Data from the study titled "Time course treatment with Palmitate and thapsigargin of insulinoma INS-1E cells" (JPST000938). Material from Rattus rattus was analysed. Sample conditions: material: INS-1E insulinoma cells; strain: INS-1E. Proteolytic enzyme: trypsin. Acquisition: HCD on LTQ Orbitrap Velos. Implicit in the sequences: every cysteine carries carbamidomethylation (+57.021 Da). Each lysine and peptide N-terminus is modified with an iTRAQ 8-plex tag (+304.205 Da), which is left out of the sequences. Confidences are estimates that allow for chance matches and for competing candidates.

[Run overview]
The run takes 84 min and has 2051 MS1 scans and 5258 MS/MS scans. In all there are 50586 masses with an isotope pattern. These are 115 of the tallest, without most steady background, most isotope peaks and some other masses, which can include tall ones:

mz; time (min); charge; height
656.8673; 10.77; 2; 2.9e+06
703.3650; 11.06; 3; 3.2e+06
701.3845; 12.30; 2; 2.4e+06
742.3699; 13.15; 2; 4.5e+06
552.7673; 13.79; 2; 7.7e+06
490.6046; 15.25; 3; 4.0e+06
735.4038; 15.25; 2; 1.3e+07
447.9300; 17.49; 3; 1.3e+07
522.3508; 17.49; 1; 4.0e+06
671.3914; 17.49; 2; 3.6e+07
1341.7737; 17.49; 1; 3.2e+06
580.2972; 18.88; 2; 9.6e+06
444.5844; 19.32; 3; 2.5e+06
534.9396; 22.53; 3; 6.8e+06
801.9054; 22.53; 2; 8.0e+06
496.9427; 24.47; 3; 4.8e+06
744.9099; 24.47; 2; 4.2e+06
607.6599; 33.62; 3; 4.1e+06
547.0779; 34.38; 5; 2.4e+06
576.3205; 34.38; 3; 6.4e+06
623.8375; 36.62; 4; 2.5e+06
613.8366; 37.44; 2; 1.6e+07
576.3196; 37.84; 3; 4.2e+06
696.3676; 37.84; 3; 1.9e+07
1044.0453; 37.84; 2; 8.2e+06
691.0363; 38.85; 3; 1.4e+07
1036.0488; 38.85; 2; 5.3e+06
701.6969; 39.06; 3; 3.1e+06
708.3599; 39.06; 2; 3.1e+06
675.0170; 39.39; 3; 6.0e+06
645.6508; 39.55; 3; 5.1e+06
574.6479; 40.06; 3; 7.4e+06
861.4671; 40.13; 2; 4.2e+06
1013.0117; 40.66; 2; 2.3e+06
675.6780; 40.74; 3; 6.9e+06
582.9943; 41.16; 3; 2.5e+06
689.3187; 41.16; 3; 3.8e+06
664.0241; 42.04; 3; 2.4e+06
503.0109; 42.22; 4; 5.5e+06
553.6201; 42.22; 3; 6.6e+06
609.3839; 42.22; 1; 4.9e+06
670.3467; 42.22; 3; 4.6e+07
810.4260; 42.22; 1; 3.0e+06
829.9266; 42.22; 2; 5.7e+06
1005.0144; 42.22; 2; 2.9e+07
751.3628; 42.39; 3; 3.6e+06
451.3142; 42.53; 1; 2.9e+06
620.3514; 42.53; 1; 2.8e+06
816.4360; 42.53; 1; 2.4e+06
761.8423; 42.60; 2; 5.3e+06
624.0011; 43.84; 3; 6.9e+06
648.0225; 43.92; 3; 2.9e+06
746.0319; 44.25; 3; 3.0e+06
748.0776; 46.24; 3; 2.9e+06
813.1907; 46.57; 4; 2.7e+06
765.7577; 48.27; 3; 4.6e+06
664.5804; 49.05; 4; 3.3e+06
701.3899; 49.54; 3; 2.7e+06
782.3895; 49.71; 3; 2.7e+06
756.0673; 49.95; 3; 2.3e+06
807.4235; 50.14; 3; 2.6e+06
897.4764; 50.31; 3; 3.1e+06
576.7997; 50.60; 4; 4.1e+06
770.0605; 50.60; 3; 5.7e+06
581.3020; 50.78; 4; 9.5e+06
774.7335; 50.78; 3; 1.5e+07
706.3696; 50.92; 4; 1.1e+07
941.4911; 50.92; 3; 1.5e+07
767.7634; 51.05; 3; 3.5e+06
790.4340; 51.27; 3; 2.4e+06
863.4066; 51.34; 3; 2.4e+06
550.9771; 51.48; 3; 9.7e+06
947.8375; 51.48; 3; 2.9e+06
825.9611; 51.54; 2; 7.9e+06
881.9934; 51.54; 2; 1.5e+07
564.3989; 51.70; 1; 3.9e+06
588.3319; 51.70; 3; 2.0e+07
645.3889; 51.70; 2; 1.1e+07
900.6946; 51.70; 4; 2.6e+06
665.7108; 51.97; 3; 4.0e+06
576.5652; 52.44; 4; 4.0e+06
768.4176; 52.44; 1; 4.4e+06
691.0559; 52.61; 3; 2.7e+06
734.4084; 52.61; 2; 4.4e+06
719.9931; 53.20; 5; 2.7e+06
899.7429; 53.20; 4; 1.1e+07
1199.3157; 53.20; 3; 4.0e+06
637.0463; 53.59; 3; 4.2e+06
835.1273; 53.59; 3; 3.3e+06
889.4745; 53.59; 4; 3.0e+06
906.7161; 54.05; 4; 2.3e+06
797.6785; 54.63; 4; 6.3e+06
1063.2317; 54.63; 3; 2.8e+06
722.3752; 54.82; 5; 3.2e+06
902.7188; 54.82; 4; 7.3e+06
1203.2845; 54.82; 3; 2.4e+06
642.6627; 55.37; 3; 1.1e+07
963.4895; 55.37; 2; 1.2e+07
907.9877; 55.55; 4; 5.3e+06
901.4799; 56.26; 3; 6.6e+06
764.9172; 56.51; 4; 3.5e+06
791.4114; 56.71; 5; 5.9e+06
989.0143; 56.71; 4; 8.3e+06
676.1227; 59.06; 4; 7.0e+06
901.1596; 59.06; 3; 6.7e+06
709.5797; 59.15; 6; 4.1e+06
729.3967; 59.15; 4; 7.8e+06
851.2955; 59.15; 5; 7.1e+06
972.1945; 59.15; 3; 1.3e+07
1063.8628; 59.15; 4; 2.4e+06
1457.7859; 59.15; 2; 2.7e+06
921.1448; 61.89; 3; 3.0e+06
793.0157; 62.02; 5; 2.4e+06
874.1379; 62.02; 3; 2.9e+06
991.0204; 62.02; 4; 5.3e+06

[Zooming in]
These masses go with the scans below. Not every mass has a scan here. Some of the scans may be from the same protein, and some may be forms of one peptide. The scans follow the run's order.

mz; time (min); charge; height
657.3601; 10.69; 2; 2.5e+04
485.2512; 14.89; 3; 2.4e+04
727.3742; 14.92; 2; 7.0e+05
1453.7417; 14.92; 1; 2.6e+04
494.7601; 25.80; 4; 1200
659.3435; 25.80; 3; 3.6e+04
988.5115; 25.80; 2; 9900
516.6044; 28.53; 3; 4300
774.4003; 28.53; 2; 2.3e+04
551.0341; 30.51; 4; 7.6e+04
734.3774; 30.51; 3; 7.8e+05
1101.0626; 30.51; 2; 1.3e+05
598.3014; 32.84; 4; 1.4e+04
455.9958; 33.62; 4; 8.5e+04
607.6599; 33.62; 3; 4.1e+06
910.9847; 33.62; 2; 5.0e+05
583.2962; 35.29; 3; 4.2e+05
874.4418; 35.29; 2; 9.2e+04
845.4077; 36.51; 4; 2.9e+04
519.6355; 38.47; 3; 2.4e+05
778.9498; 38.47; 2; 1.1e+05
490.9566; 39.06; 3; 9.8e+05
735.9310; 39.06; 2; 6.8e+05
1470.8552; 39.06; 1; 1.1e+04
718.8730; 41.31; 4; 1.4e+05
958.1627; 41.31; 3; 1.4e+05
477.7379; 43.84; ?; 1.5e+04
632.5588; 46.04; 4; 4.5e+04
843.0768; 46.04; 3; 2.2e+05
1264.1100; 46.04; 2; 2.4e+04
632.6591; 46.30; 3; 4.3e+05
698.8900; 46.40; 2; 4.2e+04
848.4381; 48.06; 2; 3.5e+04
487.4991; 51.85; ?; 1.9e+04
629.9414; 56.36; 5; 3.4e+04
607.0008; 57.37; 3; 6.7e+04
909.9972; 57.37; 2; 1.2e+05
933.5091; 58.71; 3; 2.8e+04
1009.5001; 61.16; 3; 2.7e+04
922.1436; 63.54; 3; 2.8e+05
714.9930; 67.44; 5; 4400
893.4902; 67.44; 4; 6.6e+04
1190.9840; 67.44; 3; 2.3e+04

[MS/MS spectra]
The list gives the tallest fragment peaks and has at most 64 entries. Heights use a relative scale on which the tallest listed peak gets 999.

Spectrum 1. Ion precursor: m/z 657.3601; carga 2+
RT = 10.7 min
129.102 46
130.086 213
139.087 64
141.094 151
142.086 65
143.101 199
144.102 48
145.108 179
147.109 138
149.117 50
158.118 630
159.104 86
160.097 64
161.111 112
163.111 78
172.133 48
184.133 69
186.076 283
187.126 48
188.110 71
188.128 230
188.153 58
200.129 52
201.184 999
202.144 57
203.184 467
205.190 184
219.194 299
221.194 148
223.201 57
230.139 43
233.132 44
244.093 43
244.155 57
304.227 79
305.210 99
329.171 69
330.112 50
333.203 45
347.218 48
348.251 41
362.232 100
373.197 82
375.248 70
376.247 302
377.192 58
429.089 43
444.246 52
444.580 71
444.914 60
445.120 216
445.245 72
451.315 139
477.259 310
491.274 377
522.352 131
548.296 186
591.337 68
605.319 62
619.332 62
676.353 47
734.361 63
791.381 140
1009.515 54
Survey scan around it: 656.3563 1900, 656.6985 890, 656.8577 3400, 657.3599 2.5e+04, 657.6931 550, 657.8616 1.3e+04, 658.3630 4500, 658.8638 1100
Best candidate: GDAGEEK [90%]
Source protein: Secretogranin-1 (Chgb, O35314, Rattus norvegicus)
Ion assignments: 305.210 -> whole tag, 362.232 -> b1, 451.315 -> y1, 477.259 -> b2, 548.296 -> b3, 605.319 -> b4, 734.361 -> b5

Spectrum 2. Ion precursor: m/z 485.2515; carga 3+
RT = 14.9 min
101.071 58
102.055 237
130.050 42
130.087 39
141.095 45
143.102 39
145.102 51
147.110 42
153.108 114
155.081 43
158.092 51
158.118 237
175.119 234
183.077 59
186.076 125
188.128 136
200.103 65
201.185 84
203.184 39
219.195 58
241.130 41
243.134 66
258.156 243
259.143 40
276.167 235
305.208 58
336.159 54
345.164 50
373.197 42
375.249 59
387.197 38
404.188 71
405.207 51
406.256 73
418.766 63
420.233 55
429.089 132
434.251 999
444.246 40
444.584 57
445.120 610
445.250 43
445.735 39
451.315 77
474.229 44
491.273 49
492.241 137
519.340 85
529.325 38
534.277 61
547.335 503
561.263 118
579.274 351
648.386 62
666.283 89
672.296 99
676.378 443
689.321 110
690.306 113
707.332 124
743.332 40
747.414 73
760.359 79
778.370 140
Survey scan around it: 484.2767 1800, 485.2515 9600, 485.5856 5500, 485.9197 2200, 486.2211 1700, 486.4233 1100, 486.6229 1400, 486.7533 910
Best candidate: ELEAQSSETR [99%]
Source protein: Myb-binding protein 1A (Mybbp1a, O35821, Rattus norvegicus)
Ion assignments: 101.071 -> imm(Q), 102.055 -> imm(E), 158.092 -> y1-NH3, 175.119 -> y1, 200.103 -> int(AQ), 243.134 -> int(LE), 258.156 -> y2-H2O, 259.143 -> y2-NH3, 276.167 -> y2, 305.208 -> whole tag, 345.164 -> y6-H2O^2, 387.197 -> y3-H2O, 405.207 -> y3, 406.256 -> a1, 434.251 -> b1, 474.229 -> y4-H2O, 492.241 -> y4, 519.340 -> a2, 529.325 -> b2-H2O, 547.335 -> b2, 561.263 -> y5-H2O, 579.274 -> y5, 648.386 -> a3, 676.378 -> b3, 689.321 -> y6-H2O, 690.306 -> y6-NH3, 707.332 -> y6, 747.414 -> b4, 760.359 -> y7-H2O, 778.370 -> y7

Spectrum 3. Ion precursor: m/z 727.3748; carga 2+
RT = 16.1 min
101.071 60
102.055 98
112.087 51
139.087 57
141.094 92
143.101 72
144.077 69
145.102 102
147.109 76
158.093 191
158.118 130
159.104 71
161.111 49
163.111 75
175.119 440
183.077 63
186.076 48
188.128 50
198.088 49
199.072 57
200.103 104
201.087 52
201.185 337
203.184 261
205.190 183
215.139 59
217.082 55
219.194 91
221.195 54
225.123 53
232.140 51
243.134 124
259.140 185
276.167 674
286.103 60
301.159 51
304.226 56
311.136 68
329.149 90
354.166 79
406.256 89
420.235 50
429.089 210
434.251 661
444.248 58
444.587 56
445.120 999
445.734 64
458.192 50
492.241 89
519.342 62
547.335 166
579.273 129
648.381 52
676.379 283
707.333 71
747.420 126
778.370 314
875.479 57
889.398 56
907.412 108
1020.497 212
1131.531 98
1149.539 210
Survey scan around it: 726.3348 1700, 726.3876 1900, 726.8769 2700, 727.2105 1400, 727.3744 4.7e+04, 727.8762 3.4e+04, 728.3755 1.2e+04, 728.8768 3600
The same neutral mass as scan 2, at another charge. Shared peaks include scan 2's b3, b4, y1, y2, y4, y5, y6 and y7.
Best candidate: ELEAQSSETR [99%]
Source protein: Myb-binding protein 1A (Mybbp1a, O35821, Rattus norvegicus)
Ion assignments: 101.071 -> imm(Q), 102.055 -> imm(E), 112.087 -> imm(R-NH3), 158.093 -> y1-NH3, 175.119 -> y1, 183.077 -> int(EA-H2O), 199.072 -> int(SE-H2O), 200.103 -> int(AQ), 201.087 -> int(EA), 215.139 -> int(LE-CO), 217.082 -> int(SE), 225.123 -> int(LE-H2O), 243.134 -> int(LE), 259.140 -> y2-NH3, 276.167 -> y2, 311.136 -> int(EAQ-H2O), 329.149 -> int(EAQ), 354.166 -> y6^2, 406.256 -> a1, 434.251 -> b1, 492.241 -> y4, 519.342 -> a2, 547.335 -> b2, 579.273 -> y5, 648.381 -> a3, 676.379 -> b3, 707.333 -> y6, 747.420 -> b4, 778.370 -> y7, 875.479 -> b5, 889.398 -> y8-H2O, 907.412 -> y8, 1020.497 -> y9

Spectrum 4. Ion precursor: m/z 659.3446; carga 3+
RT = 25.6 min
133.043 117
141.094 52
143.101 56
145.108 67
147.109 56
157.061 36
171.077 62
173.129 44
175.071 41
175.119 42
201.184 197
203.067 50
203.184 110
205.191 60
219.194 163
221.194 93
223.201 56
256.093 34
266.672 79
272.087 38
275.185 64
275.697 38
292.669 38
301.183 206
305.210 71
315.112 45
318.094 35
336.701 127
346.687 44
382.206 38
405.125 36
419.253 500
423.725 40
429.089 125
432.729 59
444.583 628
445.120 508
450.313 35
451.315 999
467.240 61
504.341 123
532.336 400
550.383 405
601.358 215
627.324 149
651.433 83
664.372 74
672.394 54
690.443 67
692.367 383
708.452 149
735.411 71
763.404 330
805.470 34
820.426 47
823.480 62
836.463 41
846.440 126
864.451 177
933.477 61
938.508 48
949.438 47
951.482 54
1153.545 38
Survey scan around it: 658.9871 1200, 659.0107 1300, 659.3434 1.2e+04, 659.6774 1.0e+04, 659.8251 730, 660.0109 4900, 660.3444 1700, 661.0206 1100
Best candidate: NLCATSSDDGTVK [99%]
Source protein: Gem-associated protein 5 (Gemin5, D3ZGD0, Rattus norvegicus)
Ion assignments: 133.043 -> imm(C(cam)), 157.061 -> int(SS-H2O), 175.071 -> int(SS), 203.067 -> int(SD), 275.697 -> y2^2, 305.210 -> whole tag, 318.094 -> int(SDD), 405.125 -> int(SSDD), 419.253 -> b1, 451.315 -> y1, 504.341 -> a2, 532.336 -> b2, 550.383 -> y2, 651.433 -> y3, 664.372 -> a3, 690.443 -> y4-H2O, 692.367 -> b3, 708.452 -> y4, 735.411 -> a4, 763.404 -> b4, 805.470 -> y5-H2O, 823.480 -> y5, 836.463 -> a5, 846.440 -> b5-H2O, 864.451 -> b5, 933.477 -> b6-H2O, 938.508 -> y6, 951.482 -> b6, 1153.545 -> b8

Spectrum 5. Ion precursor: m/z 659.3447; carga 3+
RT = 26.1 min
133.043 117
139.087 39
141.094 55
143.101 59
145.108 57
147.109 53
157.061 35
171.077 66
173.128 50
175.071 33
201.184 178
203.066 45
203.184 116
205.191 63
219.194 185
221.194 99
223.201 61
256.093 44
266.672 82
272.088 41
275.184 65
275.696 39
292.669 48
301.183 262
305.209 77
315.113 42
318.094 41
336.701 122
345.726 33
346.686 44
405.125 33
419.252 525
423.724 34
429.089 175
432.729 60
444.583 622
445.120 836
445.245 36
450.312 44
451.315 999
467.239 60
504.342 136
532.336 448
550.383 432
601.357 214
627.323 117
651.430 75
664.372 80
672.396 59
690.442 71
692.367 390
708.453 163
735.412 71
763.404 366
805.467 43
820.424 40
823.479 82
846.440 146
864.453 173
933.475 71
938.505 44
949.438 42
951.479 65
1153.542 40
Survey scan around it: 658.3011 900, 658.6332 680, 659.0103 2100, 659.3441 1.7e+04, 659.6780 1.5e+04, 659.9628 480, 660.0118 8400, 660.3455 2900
The same precursor as scan 4. Shared peaks include that scan's b8, y1, y2, y2^2, y3, y4, y5 and y6.
Best candidate: NLCATSSDDGTVK [99%]
Source protein: Gem-associated protein 5 (Gemin5, D3ZGD0, Rattus norvegicus)
Ion assignments: 133.043 -> imm(C(cam)), 157.061 -> int(SS-H2O), 175.071 -> int(SS), 203.066 -> int(SD), 275.696 -> y2^2, 305.209 -> whole tag, 318.094 -> int(SDD), 345.726 -> y4-H2O^2, 405.125 -> int(SSDD), 419.252 -> b1, 451.315 -> y1, 504.342 -> a2, 532.336 -> b2, 550.383 -> y2, 651.430 -> y3, 664.372 -> a3, 690.442 -> y4-H2O, 692.367 -> b3, 708.453 -> y4, 735.412 -> a4, 763.404 -> b4, 805.467 -> y5-H2O, 823.479 -> y5, 846.440 -> b5-H2O, 864.453 -> b5, 933.475 -> b6-H2O, 938.505 -> y6, 951.479 -> b6, 1153.542 -> b8

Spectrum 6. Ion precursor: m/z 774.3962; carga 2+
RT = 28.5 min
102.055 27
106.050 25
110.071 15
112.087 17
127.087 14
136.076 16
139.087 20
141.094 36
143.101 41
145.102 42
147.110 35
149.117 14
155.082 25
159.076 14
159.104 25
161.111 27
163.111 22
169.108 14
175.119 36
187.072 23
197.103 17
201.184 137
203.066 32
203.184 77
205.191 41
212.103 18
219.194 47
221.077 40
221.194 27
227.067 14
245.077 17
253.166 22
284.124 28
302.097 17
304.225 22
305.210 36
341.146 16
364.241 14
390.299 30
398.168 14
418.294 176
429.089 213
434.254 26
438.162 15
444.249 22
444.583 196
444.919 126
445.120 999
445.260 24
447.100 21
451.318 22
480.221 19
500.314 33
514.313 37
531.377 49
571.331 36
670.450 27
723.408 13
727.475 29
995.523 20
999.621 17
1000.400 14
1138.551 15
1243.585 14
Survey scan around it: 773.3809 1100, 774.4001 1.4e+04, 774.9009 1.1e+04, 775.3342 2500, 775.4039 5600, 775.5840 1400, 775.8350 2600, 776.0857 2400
Best candidate: LIRGPGENGEDS [90%]
Source protein: Protein tyrosine kinase 9-like (A6-related protein) (Predicted), isoform CRA_a (Ptk9l_predicted, A6I2Q0, Rattus norvegicus)
Ion assignments: 102.055 -> imm(E), 106.050 -> y1, 112.087 -> imm(R-NH3), 203.066 -> y2-H2O, 221.077 -> y2, 305.210 -> whole tag, 390.299 -> a1, 418.294 -> b1, 514.313 -> b7^2, 531.377 -> b2, 571.331 -> b8^2, 670.450 -> b3-NH3, 727.475 -> b4-NH3, 1000.400 -> y10-NH3

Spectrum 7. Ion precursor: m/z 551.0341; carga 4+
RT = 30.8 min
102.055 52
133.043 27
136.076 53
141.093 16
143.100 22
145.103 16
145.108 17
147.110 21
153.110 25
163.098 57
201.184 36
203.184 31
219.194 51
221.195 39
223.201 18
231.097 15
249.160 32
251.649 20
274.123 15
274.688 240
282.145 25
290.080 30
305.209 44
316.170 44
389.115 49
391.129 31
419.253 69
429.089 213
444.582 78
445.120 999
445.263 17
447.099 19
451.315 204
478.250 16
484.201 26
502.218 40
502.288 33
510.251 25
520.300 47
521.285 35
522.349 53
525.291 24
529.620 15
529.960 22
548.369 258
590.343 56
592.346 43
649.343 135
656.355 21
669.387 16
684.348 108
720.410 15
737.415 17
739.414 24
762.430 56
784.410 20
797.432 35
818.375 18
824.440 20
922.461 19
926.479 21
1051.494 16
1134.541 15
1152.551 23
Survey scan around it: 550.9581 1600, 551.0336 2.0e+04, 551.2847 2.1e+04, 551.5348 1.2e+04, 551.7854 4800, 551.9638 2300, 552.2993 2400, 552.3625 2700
Best candidate: NTELCETPTTSDPK [99%]
Source protein: UBX domain-containing protein 4 (Ubxn4, Q5HZY0, Rattus norvegicus)
Ion assignments: 102.055 -> imm(E), 133.043 -> imm(C(cam)), 274.688 -> y2^2, 305.209 -> whole tag, 391.129 -> int(CET), 419.253 -> b1, 451.315 -> y1, 502.218 -> int(PTTSD), 502.288 -> b2-H2O, 520.300 -> b2, 525.291 -> y7^2, 548.369 -> y2, 649.343 -> b3, 762.430 -> b4, 922.461 -> b5, 1051.494 -> b6, 1134.541 -> b7-H2O, 1152.551 -> b7

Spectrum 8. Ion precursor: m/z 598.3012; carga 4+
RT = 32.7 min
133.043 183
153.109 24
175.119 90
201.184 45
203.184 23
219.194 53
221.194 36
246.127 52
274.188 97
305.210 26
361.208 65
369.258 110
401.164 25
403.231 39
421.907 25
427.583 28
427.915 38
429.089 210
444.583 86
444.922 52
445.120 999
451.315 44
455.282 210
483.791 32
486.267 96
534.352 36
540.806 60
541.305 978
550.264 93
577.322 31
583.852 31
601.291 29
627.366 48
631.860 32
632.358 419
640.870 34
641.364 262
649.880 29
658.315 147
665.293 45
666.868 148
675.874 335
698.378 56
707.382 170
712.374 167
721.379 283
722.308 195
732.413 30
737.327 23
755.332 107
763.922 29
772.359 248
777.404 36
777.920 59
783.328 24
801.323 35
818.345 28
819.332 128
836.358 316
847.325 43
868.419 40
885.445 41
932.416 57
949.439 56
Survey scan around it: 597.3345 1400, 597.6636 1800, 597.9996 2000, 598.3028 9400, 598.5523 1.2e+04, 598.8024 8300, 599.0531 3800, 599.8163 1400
Best candidate: KGDGDLSCINGDM[+15.9949]EVR [99%]
Source protein: ATPase family, AAA domain containing 2B (Atad2b, A0A0G2JX30, Rattus norvegicus)
Ion assignments: 133.043 -> imm(C(cam)), 175.119 -> y1, 274.188 -> y2, 305.210 -> whole tag, 369.258 -> b1^2, 401.164 -> int(DGDL), 403.231 -> y3, 455.282 -> b3^2, 483.791 -> b4^2, 486.267 -> y4-CH4SO, 541.305 -> b5^2, 550.264 -> y4, 601.291 -> y5-CH4SO, 632.358 -> b7-H2O^2, 641.364 -> b7^2, 658.315 -> y6-CH4SO, 665.293 -> y5, 712.374 -> b8-H2O^2, 721.379 -> b8^2, 722.308 -> y6, 772.359 -> y7-CH4SO, 777.920 -> b9^2, 818.345 -> y7-H2O, 819.332 -> y7-NH3, 836.358 -> y7, 885.445 -> y8-CH4SO, 932.416 -> y8-NH3, 949.439 -> y8

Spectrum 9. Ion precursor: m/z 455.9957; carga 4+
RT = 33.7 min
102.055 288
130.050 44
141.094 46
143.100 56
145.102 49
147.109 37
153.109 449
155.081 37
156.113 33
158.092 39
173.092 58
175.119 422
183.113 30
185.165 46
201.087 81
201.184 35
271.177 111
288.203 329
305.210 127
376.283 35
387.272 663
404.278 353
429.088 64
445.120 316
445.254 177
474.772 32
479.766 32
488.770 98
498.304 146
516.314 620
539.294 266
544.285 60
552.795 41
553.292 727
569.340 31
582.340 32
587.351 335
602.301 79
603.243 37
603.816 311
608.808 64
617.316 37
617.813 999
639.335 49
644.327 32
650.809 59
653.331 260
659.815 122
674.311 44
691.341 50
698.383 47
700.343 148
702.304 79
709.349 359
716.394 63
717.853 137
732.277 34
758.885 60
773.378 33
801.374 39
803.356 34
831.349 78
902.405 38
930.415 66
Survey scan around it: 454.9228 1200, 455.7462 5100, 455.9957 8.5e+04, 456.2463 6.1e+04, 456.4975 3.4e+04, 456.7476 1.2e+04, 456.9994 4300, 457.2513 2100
Best candidate: VVDRDSEEAEVIR [99%]
Source protein: Poly [ADP-ribose] polymerase 1 (Parp1, P27008, Rattus norvegicus)
Ion assignments: 102.055 -> imm(E), 158.092 -> y1-NH3, 173.092 -> int(EA-CO), 175.119 -> y1, 201.087 -> int(EA), 271.177 -> y2-NH3, 288.203 -> y2, 305.210 -> whole tag, 376.283 -> a1, 387.272 -> y3, 404.278 -> b1, 445.254 -> b5^2, 479.766 -> b6-H2O^2, 488.770 -> b6^2, 498.304 -> y4-H2O, 516.314 -> y4, 544.285 -> b7-H2O^2, 553.292 -> b7^2, 569.340 -> y5-H2O, 587.351 -> y5, 602.301 -> y10^2, 608.808 -> b8-H2O^2, 617.813 -> b8^2, 644.327 -> b9-H2O^2, 650.809 -> y11-H2O^2, 653.331 -> b9^2, 659.815 -> y11^2, 698.383 -> y6-H2O, 700.343 -> y12-H2O^2, 709.349 -> y12^2, 716.394 -> y6, 717.853 -> b10^2

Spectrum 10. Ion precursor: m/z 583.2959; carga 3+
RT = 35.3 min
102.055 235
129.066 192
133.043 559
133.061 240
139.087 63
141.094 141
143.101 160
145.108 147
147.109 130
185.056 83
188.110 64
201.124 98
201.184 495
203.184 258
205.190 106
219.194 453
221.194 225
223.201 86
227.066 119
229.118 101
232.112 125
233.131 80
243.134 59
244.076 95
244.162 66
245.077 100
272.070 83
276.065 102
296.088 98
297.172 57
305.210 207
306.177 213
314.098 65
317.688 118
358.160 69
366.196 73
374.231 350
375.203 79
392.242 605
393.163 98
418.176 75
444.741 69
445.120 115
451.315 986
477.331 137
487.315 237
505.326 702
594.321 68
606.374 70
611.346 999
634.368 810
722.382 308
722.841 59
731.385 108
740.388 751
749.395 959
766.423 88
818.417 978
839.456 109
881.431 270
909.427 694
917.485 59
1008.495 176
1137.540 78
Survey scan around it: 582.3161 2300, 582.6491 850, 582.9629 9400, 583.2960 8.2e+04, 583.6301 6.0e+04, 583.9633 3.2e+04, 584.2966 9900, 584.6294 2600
Best candidate: SLEDCVECK [99%]
Source protein: Rho GTPase-activating protein 35 (Arhgap35, P81128, Rattus norvegicus)
Ion assignments: 102.055 -> imm(E), 133.043 -> imm(C(cam)), 201.124 -> int(VE-CO), 227.066 -> int(ED-H2O), 229.118 -> int(VE), 243.134 -> int(LE), 245.077 -> int(ED), 276.065 -> int(DC), 305.210 -> whole tag, 306.177 -> y2^2, 358.160 -> int(LED), 392.242 -> b1, 451.315 -> y1, 477.331 -> a2, 487.315 -> b2-H2O, 505.326 -> b2, 594.321 -> y2-NH3, 606.374 -> a3, 611.346 -> y2, 634.368 -> b3, 722.382 -> y3-H2O, 731.385 -> b4-H2O, 740.388 -> y3, 749.395 -> b4, 839.456 -> y4, 881.431 -> a5, 909.427 -> b5, 1008.495 -> b6, 1137.540 -> b7

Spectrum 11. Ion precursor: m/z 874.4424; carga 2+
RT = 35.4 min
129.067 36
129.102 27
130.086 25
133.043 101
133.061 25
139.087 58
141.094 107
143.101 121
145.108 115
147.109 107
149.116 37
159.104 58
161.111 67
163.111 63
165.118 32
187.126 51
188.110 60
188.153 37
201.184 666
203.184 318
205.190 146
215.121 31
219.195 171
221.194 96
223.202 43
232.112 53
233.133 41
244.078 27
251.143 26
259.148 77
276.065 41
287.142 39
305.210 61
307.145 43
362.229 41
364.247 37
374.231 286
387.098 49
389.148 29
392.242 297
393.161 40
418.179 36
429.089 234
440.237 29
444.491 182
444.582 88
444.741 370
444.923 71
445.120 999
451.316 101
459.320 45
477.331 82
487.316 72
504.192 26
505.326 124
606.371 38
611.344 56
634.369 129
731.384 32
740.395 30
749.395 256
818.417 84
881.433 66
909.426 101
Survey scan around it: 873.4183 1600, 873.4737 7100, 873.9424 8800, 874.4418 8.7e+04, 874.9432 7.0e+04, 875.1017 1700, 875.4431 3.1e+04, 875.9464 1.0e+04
Same neutral mass as scan 10, in a different charge state and at about the same time. The peaks in common include that scan's b1, b2, b3, b4, b5, y1, y2 and y3.
Best candidate: SLEDCVECK [99%]
Source protein: Rho GTPase-activating protein 35 (Arhgap35, P81128, Rattus norvegicus)
Ion assignments: 133.043 -> imm(C(cam)), 305.210 -> whole tag, 364.247 -> a1, 392.242 -> b1, 451.316 -> y1, 477.331 -> a2, 487.316 -> b2-H2O, 505.326 -> b2, 606.371 -> a3, 611.344 -> y2, 634.369 -> b3, 731.384 -> b4-H2O, 740.395 -> y3, 749.395 -> b4, 881.433 -> a5, 909.426 -> b5

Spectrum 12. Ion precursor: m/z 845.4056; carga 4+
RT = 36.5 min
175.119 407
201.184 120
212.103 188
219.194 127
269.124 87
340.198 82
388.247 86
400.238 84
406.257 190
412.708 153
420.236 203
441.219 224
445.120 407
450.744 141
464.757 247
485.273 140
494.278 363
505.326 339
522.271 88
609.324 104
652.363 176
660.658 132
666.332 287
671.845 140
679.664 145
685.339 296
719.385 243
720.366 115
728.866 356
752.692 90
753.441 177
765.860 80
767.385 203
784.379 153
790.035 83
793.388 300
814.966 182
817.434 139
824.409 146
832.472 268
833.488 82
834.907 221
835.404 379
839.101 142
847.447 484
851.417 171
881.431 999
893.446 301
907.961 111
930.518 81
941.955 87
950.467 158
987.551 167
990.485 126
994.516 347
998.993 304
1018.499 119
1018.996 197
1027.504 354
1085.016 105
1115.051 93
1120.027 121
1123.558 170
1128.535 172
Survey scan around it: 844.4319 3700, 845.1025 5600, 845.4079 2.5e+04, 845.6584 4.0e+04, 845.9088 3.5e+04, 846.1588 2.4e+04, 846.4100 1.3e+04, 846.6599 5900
Best candidate: TVM[+15.9949]DGGLESDGPNVTENGLEDESRPQRR [99%]
Source protein: FMR1 autosomal homolog 2 (Fxr2, A0A8J8YNR6, Rattus norvegicus)
Ion assignments: 175.119 -> y1, 212.103 -> int(PN), 269.124 -> int(GPN), 400.238 -> y6^2, 406.257 -> b1, 464.757 -> y7^2, 505.326 -> b2, 522.271 -> y8^2, 652.363 -> b3, 666.332 -> y17^3, 671.845 -> y11^2, 685.339 -> y18^3, 728.866 -> y12^2, 752.692 -> y20^3, 767.385 -> b4, 784.379 -> y13-H2O^2, 793.388 -> y13^2, 817.434 -> b6-CH4SO, 824.409 -> b5, 834.907 -> y14-H2O^2, 835.404 -> y14-NH3^2, 881.431 -> b6, 893.446 -> y15^2, 930.518 -> b7-CH4SO, 941.955 -> y16-NH3^2, 950.467 -> y16^2, 990.485 -> y17-NH3^2, 994.516 -> b7, 998.993 -> y17^2, 1018.499 -> y18-H2O^2, 1018.996 -> y18-NH3^2, 1027.504 -> y18^2, 1085.016 -> y19^2, 1120.027 -> y20-NH3^2, 1123.558 -> b8, 1128.535 -> y20^2

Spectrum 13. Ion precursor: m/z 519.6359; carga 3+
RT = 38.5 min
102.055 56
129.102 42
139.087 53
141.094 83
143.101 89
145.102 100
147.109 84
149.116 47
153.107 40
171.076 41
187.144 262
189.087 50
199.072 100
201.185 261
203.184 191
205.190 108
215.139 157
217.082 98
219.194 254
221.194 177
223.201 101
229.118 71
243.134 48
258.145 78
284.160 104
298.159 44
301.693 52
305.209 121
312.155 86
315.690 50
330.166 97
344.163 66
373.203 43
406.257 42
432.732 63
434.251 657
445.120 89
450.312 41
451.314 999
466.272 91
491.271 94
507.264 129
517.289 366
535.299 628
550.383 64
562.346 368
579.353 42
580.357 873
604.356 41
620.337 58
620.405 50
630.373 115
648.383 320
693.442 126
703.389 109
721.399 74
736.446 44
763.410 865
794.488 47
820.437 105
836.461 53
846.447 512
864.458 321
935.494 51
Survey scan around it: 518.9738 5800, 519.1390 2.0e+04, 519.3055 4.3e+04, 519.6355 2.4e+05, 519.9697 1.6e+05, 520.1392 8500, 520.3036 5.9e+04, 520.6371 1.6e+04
Best candidate: ETLDTLEK [99%]
Source protein: Nardilysin (Nrdc, P47245, Rattus norvegicus)
Ion assignments: 102.055 -> imm(E), 187.144 -> int(TL-CO), 189.087 -> int(DT-CO), 199.072 -> int(DT-H2O), 215.139 -> int(TL), 217.082 -> int(DT), 229.118 -> int(LD), 243.134 -> int(LE), 305.209 -> whole tag, 312.155 -> int(TLD-H2O), 330.166 -> int(TLD), 406.257 -> a1, 434.251 -> b1, 451.314 -> y1, 517.289 -> b2-H2O, 535.299 -> b2, 562.346 -> y2-H2O, 580.357 -> y2, 630.373 -> b3-H2O, 648.383 -> b3, 693.442 -> y3, 763.410 -> b4, 794.488 -> y4, 836.461 -> a5, 846.447 -> b5-H2O, 864.458 -> b5

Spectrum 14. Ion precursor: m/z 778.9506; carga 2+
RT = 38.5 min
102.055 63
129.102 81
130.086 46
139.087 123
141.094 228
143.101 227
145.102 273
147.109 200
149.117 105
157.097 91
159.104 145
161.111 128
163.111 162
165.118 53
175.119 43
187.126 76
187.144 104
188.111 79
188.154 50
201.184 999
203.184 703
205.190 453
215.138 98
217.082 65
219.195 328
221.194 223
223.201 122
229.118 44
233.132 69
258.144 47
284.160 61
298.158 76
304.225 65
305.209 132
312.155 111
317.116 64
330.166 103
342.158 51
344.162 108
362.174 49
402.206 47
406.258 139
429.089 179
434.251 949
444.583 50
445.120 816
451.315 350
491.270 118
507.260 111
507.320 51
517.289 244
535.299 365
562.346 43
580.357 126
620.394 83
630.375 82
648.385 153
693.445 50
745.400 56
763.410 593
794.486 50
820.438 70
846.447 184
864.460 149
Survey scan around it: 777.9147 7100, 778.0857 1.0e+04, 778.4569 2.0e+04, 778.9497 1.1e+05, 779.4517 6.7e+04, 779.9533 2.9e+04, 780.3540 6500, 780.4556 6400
The same neutral mass as scan 13, at another charge and at about the same time. Recurring here: that scan's b2, b3, b4, b5, y1, y2, y3 and y4.
Best candidate: ETLDTLEK [99%]
Source protein: Nardilysin (Nrdc, P47245, Rattus norvegicus)
Ion assignments: 102.055 -> imm(E), 305.209 -> whole tag, 312.155 -> int(TLD-H2O), 330.166 -> int(TLD), 406.258 -> a1, 434.251 -> b1, 451.315 -> y1, 517.289 -> b2-H2O, 535.299 -> b2, 562.346 -> y2-H2O, 580.357 -> y2, 620.394 -> a3, 630.375 -> b3-H2O, 648.385 -> b3, 693.445 -> y3, 745.400 -> b4-H2O, 763.410 -> b4, 794.486 -> y4, 846.447 -> b5-H2O, 864.460 -> b5

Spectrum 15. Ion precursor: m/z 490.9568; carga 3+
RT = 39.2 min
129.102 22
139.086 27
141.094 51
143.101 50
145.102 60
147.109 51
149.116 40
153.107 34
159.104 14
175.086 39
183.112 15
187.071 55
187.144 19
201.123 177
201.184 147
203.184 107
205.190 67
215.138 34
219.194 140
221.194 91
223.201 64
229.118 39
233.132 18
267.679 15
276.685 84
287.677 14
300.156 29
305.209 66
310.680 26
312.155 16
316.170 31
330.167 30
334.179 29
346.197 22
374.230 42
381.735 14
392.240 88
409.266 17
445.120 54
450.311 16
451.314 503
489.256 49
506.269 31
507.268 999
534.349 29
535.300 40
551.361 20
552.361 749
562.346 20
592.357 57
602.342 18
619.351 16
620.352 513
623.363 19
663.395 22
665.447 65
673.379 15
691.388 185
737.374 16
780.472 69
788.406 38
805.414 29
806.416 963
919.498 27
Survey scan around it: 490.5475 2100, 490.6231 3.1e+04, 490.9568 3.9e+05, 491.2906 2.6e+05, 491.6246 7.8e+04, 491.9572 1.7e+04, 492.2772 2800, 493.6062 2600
Best candidate: SDLADITK [99%]
Source protein: N-acetyltransferase 8 (GCN5-related) family member 4 (Nat8f4, M0RDW3, Rattus norvegicus)
Ion assignments: 187.071 -> int(AD), 187.144 -> int(IT-CO), 201.123 -> int(DL-CO), 215.138 -> int(IT), 229.118 -> int(DL), 267.679 -> y2-H2O^2, 276.685 -> y2^2, 300.156 -> int(DLA), 305.209 -> whole tag, 312.155 -> int(DIT-H2O), 330.167 -> int(DIT), 381.735 -> y4-H2O^2, 392.240 -> b1, 451.314 -> y1, 489.256 -> b2-H2O, 507.268 -> b2, 534.349 -> y2-H2O, 552.361 -> y2, 592.357 -> a3, 602.342 -> b3-H2O, 620.352 -> b3, 663.395 -> a4, 665.447 -> y3, 673.379 -> b4-H2O, 691.388 -> b4, 780.472 -> y4, 788.406 -> b5-H2O, 806.416 -> b5, 919.498 -> b6

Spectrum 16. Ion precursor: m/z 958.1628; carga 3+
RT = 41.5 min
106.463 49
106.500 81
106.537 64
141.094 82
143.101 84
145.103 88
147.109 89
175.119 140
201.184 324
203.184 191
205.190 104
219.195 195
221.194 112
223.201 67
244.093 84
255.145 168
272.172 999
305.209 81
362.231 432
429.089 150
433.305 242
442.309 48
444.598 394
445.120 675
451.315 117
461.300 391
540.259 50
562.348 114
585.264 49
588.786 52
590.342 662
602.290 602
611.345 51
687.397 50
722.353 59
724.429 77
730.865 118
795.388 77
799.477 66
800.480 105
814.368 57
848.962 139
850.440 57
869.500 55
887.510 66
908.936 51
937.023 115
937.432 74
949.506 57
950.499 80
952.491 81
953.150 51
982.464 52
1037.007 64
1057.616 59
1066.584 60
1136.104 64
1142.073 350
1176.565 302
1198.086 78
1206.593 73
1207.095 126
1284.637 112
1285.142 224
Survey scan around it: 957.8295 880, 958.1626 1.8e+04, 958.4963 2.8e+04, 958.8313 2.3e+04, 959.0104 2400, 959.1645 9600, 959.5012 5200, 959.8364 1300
Best candidate: GVEPISLGPEEQRPPPAPDNSEPR [99%]
Source protein: Histone-lysine N-methyltransferase 2D (Kmt2d, A0A0G2JVD6, Rattus norvegicus)
Ion assignments: 175.119 -> y1, 255.145 -> y2-NH3, 272.172 -> y2, 305.209 -> whole tag, 362.231 -> b1, 433.305 -> a2, 461.300 -> b2, 540.259 -> y10^2, 562.348 -> a3, 585.264 -> y5-NH3, 588.786 -> y11^2, 590.342 -> b3, 602.290 -> y5, 687.397 -> b4, 722.353 -> y13-NH3^2, 730.865 -> y13^2, 795.388 -> y14^2, 800.480 -> b5, 814.368 -> y7, 848.962 -> b13^2, 869.500 -> b6-H2O, 887.510 -> b6, 952.491 -> p-NH3^3, 982.464 -> y9, 1037.007 -> y19^2, 1057.616 -> b8, 1136.104 -> b19^2, 1142.073 -> y21^2, 1176.565 -> y11, 1198.086 -> y22-NH3^2, 1206.593 -> y22^2, 1207.095 -> y22^2 isotope

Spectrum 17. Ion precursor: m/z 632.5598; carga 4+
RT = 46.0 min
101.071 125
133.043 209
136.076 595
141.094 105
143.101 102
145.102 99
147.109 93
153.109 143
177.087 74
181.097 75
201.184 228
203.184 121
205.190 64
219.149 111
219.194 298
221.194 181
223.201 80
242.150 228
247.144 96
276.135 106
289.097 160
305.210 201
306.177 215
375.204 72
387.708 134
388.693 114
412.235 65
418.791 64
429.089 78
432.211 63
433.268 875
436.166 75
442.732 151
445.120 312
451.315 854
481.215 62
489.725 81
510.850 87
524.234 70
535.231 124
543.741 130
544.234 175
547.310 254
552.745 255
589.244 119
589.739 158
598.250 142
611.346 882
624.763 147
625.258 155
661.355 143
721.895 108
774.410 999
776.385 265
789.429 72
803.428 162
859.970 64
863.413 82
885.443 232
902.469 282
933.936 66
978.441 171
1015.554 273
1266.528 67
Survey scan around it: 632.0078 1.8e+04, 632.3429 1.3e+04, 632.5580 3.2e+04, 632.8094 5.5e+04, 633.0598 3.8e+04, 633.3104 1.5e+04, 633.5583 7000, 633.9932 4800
Best candidate: QNNDSDCGAFVLQYCK [99%]
Source protein: SUMO specific peptidase 3 (Senp3, A0A8I6AGU4, Rattus norvegicus)
Ion assignments: 101.071 -> imm(Q), 133.043 -> imm(C(cam)), 136.076 -> imm(Y), 219.149 -> int(FV-CO), 242.150 -> int(LQ), 247.144 -> int(FV), 276.135 -> int(GAF), 289.097 -> int(CGA), 305.210 -> whole tag, 306.177 -> y2^2, 375.204 -> int(GAFV), 387.708 -> y3^2, 433.268 -> b1, 436.166 -> int(CGAF), 451.315 -> y1, 547.310 -> b2, 611.346 -> y2, 661.355 -> b3, 774.410 -> y3, 776.385 -> b4, 863.413 -> b5, 885.443 -> y4-NH3, 902.469 -> y4, 933.936 -> y13^2, 978.441 -> b6, 1015.554 -> y5, 1266.528 -> b9

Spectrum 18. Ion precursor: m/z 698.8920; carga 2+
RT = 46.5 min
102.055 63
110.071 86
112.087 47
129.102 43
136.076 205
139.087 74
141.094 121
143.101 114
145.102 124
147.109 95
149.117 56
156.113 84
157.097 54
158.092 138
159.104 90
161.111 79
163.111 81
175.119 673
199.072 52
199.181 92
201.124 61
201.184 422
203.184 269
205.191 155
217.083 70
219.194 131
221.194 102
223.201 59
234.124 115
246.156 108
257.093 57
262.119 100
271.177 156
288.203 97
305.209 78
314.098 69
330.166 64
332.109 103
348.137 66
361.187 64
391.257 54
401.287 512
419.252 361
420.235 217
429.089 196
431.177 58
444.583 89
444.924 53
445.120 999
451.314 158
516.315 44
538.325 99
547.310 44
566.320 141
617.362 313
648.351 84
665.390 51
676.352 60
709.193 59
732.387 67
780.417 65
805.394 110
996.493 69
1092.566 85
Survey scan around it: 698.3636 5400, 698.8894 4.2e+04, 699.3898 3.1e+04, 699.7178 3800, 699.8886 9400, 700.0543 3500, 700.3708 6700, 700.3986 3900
Best candidate: NFVDTDIIR [99%]
Source protein: Kinetochore associated 1 (Kntc1, A0A8I6G9X6, Rattus norvegicus)
Ion assignments: 112.087 -> imm(R-NH3), 158.092 -> y1-NH3, 175.119 -> y1, 271.177 -> y2-NH3, 288.203 -> y2, 305.209 -> whole tag, 314.098 -> int(DTD-H2O), 330.166 -> int(TDI), 332.109 -> int(DTD), 391.257 -> a1, 401.287 -> y3, 419.252 -> b1, 431.177 -> int(VDTD), 516.315 -> y4, 538.325 -> a2, 566.320 -> b2, 617.362 -> y5, 665.390 -> b3, 732.387 -> y6, 780.417 -> b4, 996.493 -> b6

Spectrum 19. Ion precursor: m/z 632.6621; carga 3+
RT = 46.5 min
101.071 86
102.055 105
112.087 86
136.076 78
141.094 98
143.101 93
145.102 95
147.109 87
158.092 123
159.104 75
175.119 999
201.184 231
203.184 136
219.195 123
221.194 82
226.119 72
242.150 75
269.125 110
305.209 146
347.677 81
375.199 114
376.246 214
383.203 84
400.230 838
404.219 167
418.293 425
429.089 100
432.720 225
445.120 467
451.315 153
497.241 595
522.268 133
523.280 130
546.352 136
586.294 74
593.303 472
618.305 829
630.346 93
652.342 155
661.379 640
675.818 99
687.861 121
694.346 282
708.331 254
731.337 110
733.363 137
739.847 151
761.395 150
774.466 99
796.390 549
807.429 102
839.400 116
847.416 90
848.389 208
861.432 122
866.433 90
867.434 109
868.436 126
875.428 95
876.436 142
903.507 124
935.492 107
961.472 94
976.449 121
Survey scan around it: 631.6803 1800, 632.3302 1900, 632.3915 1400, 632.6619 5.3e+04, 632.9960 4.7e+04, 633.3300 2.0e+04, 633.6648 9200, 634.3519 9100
Best candidate: LQDLEERDAFAER [99%]
Source protein: Pre-mRNA-splicing factor ATP-dependent RNA helicase DHX16 (Dhx16, A0A9K3Y7B8, Rattus norvegicus)
Ion assignments: 101.071 -> imm(Q), 102.055 -> imm(E), 112.087 -> imm(R-NH3), 158.092 -> y1-NH3, 175.119 -> y1, 305.209 -> whole tag, 375.199 -> y3, 418.293 -> b1, 432.720 -> y7^2, 497.241 -> y8^2, 522.268 -> y4, 546.352 -> b2, 593.303 -> y5, 618.305 -> y10^2, 652.342 -> b8^2, 661.379 -> b3, 675.818 -> y11^2, 687.861 -> b9^2, 708.331 -> y6, 731.337 -> y12-NH3^2, 739.847 -> y12^2, 761.395 -> b10^2, 774.466 -> b4, 861.432 -> b12^2, 903.507 -> b5, 976.449 -> y8-NH3

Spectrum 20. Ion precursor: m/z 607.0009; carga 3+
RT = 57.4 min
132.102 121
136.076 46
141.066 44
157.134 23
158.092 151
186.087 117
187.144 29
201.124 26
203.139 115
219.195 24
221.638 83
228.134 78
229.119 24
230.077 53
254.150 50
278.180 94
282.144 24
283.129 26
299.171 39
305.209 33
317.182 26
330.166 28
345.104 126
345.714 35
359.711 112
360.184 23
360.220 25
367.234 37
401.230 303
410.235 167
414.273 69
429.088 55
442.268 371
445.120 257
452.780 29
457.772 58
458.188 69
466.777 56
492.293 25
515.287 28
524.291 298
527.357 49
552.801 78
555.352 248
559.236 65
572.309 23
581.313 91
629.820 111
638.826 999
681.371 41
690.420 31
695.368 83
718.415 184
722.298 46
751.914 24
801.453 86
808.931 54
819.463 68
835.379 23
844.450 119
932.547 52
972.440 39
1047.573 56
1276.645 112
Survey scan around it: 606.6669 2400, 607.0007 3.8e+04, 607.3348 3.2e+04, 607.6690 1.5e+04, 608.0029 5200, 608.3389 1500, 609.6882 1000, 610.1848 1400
Best candidate: HLYTLDGGDIINAL [99%]
Source protein: Small ribosomal subunit protein RACK1 (Rack1, P63245, Rattus norvegicus)
Ion assignments: 132.102 -> y1, 136.076 -> imm(Y), 158.092 -> int(NA-CO), 186.087 -> int(NA), 201.124 -> int(LD-CO), 203.139 -> y2, 221.638 -> b1^2, 228.134 -> int(IN), 229.119 -> int(LD), 230.077 -> int(DGG), 278.180 -> b2^2, 299.171 -> y3-H2O, 305.209 -> whole tag, 317.182 -> y3, 330.166 -> int(TLD), 345.104 -> int(DGGD), 359.711 -> b3^2, 401.230 -> b4-H2O^2, 410.235 -> b4^2, 414.273 -> a1, 442.268 -> b1, 457.772 -> b5-H2O^2, 466.777 -> b5^2, 515.287 -> b6-H2O^2, 524.291 -> b6^2, 527.357 -> a2, 552.801 -> b7^2, 555.352 -> b2, 572.309 -> b8-H2O^2, 581.313 -> b8^2, 629.820 -> b9-H2O^2, 638.826 -> b9^2, 690.420 -> a3, 695.368 -> b10^2, 718.415 -> b3, 751.914 -> b11^2, 801.453 -> b4-H2O, 808.931 -> b12^2, 819.463 -> b4, 844.450 -> b13^2, 932.547 -> b5, 1047.573 -> b6, 1276.645 -> b9

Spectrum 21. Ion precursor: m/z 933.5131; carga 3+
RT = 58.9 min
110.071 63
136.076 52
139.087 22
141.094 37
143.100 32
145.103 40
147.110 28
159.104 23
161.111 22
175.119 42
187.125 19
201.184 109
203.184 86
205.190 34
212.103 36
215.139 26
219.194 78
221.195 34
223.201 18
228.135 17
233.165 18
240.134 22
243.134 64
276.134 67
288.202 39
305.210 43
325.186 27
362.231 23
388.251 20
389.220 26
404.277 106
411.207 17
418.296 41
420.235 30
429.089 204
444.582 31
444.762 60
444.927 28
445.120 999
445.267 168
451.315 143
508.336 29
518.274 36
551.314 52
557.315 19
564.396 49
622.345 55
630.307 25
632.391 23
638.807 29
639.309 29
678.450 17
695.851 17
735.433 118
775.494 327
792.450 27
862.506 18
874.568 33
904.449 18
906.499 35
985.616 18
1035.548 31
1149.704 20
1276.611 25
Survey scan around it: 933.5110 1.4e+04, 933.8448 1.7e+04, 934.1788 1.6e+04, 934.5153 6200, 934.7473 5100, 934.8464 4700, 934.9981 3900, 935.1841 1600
Best candidate: VM[+15.9949]ALGNEDGSIEIFQVPNLK [99%]
Source protein: Gem-associated protein 5 (Gemin5, D3ZGD0, Rattus norvegicus)
Ion assignments: 305.210 -> whole tag, 325.186 -> int(QVP), 388.251 -> y4^2, 389.220 -> int(IFQ), 404.277 -> b1, 451.315 -> y1, 551.314 -> b2, 564.396 -> y2, 622.345 -> b3, 678.450 -> y3, 735.433 -> b4, 775.494 -> y4, 792.450 -> b5, 874.568 -> y5, 906.499 -> b6, 985.616 -> y6-NH3, 1035.548 -> b7, 1149.704 -> y7, 1276.611 -> b10-H2O

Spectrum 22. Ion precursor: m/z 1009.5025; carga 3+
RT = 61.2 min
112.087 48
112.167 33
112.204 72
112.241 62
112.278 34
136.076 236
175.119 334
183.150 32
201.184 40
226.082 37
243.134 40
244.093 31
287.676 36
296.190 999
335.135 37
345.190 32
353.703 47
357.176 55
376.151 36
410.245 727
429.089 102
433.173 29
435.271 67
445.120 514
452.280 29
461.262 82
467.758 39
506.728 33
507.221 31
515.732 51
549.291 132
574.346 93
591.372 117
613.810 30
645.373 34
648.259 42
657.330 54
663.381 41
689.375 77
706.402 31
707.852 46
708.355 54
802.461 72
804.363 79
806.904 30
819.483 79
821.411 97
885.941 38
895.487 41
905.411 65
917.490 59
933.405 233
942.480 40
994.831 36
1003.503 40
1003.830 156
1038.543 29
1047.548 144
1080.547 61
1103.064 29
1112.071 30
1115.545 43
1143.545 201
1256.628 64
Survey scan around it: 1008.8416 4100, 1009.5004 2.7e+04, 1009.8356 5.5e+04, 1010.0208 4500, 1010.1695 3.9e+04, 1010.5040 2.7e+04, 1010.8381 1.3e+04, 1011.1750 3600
Best candidate: EDGRGEDSKGAGLPSQN[+0.9840]SNAGGTGR [25%]; alternatively EDGRGEDSKGAGLPSQNSN[+0.9840]AGGTGR [20%]; alternatively EDGRGEDSKGAGLPSQ[+0.9840]NSNAGGTGR [15%]; alternatively another sequence or form [40%]
Source protein: G patch domain containing 8 (Gpatch8, A0A8I6G8E6, Rattus norvegicus), if the peptide is right
Ion assignments under the best match: 112.087 -> imm(R-NH3), 175.119 -> y1, 549.291 -> b2, 1003.503 -> p-H2O^3, 1003.830 -> p-NH3^3

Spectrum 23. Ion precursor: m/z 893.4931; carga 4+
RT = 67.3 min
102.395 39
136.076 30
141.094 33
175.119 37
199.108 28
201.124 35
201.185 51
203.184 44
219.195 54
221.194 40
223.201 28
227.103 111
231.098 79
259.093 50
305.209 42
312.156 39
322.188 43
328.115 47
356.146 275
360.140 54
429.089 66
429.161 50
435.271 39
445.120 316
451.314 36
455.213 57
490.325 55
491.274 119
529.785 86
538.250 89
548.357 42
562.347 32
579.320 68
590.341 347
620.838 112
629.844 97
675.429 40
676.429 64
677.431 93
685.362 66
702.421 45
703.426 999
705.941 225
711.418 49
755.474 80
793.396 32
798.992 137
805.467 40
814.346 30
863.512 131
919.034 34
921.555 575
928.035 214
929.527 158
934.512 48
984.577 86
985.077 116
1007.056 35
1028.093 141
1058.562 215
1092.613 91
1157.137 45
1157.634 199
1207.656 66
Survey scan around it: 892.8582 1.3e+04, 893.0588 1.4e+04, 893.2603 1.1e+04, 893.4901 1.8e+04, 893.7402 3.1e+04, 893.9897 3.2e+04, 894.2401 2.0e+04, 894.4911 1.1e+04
Best candidate: GEVLPEEVTEESLEESVGKPLYLIFR [99%]
Source protein: Integrator complex subunit 3 (Ints3, D3ZUT9, Rattus norvegicus)
Ion assignments: 136.076 -> imm(Y), 175.119 -> y1, 199.108 -> int(PE-CO), 201.124 -> int(VT), 227.103 -> int(PE), 231.098 -> int(TE), 259.093 -> int(EE), 305.209 -> whole tag, 322.188 -> y2, 356.146 -> int(PEE), 360.140 -> int(TEE), 435.271 -> y3, 455.213 -> int(PEEV), 490.325 -> int(GK), 491.274 -> b2, 548.357 -> y4, 562.347 -> a3, 590.341 -> b3, 675.429 -> a4, 676.429 -> int(SVGK), 677.431 -> y8^2, 703.426 -> b4, 705.941 -> y9^2, 711.418 -> y5, 755.474 -> y10^2, 798.992 -> y11^2, 863.512 -> y12^2, 919.034 -> y13-H2O^2, 921.555 -> y7, 928.035 -> y13^2, 929.527 -> b6, 984.577 -> y14^2, 985.077 -> y14^2 isotope, 1028.093 -> y15^2, 1058.562 -> b7, 1092.613 -> y16^2, 1157.137 -> y17^2, 1157.634 -> b8, 1207.656 -> y18^2

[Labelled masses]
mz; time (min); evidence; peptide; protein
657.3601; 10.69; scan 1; GDAGEEK; Chgb
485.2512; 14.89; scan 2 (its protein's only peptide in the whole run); ELEAQSSETR; Mybbp1a (rests on one peptide)
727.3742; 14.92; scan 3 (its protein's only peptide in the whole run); ELEAQSSETR; Mybbp1a (rests on one peptide)
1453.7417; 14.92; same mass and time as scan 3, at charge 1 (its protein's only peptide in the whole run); ELEAQSSETR; Mybbp1a (rests on one peptide)
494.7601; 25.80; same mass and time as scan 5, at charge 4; NLCATSSDDGTVK; Gemin5
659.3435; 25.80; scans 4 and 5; NLCATSSDDGTVK; Gemin5
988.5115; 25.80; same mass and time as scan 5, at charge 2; NLCATSSDDGTVK; Gemin5
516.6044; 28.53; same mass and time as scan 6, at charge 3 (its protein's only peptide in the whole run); LIRGPGENGEDS; Protein tyrosine kinase 9-like (A6-related protein) (Predicted), isoform CRA_a (A6I2Q0) (rests on one peptide)
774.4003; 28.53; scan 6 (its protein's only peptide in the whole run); LIRGPGENGEDS; Protein tyrosine kinase 9-like (A6-related protein) (Predicted), isoform CRA_a (A6I2Q0) (rests on one peptide)
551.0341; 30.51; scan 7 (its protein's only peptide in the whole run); NTELCETPTTSDPK; Ubxn4 (rests on one peptide)
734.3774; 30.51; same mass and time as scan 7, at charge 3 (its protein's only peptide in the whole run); NTELCETPTTSDPK; Ubxn4 (rests on one peptide)
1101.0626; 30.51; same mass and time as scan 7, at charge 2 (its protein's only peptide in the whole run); NTELCETPTTSDPK; Ubxn4 (rests on one peptide)
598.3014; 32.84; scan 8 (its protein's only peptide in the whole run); KGDGDLSCINGDM[+15.9949]EVR; Atad2b (rests on one peptide)
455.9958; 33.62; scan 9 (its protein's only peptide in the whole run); VVDRDSEEAEVIR; Parp1 (rests on one peptide)
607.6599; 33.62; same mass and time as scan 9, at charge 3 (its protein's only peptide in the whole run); VVDRDSEEAEVIR; Parp1 (rests on one peptide)
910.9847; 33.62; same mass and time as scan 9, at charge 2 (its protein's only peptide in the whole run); VVDRDSEEAEVIR; Parp1 (rests on one peptide)
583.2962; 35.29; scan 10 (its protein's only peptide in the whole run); SLEDCVECK; Arhgap35 (rests on one peptide)
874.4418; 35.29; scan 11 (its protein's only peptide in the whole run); SLEDCVECK; Arhgap35 (rests on one peptide)
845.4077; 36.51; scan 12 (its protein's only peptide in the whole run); TVM[+15.9949]DGGLESDGPNVTENGLEDESRPQRR; Fxr2 (rests on one peptide)
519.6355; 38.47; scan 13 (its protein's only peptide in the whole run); ETLDTLEK; Nrdc (rests on one peptide)
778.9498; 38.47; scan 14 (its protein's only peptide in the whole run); ETLDTLEK; Nrdc (rests on one peptide)
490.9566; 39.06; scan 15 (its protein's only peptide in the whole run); SDLADITK; Nat8f4 (rests on one peptide)
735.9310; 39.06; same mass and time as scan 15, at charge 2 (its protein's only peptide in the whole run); SDLADITK; Nat8f4 (rests on one peptide)
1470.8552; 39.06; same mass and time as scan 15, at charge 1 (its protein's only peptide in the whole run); SDLADITK; Nat8f4 (rests on one peptide)
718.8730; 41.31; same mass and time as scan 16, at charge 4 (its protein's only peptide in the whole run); GVEPISLGPEEQRPPPAPDNSEPR; Kmt2d (rests on one peptide)
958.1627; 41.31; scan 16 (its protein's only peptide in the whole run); GVEPISLGPEEQRPPPAPDNSEPR; Kmt2d (rests on one peptide)
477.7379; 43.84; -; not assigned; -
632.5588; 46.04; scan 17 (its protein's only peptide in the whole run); QNNDSDCGAFVLQYCK; Senp3 (rests on one peptide)
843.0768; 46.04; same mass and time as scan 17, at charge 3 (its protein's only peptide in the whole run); QNNDSDCGAFVLQYCK; Senp3 (rests on one peptide)
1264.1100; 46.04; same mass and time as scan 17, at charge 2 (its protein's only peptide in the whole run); QNNDSDCGAFVLQYCK; Senp3 (rests on one peptide)
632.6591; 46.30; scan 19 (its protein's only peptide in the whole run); LQDLEERDAFAER; Dhx16 (rests on one peptide)
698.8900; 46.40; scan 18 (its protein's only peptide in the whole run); NFVDTDIIR; Kntc1 (rests on one peptide)
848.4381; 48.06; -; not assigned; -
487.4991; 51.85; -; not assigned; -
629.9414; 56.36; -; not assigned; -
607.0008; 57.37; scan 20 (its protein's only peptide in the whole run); HLYTLDGGDIINAL; Rack1 (rests on one peptide)
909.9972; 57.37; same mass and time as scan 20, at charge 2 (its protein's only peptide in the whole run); HLYTLDGGDIINAL; Rack1 (rests on one peptide)
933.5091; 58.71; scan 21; VM[+15.9949]ALGNEDGSIEIFQVPNLK; Gemin5
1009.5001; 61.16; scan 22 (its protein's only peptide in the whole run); EDGRGEDSKGAGLPSQN[+0.9840]SNAGGTGR (only a guess); Gpatch8, if the peptide is right (rests on one peptide)
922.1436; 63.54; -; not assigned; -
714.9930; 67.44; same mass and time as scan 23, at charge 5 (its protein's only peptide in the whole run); GEVLPEEVTEESLEESVGKPLYLIFR; Ints3 (rests on one peptide)
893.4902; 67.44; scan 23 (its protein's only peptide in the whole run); GEVLPEEVTEESLEESVGKPLYLIFR; Ints3 (rests on one peptide)
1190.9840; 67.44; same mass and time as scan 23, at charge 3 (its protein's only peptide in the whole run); GEVLPEEVTEESLEESVGKPLYLIFR; Ints3 (rests on one peptide)

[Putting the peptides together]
- Scans 4, 5 and 21: 2 peptides of Gem-associated protein 5 (Gemin5, D3ZGD0, Rattus norvegicus). These scans cover residues 80-92 and 550-569 of its 1498 residues.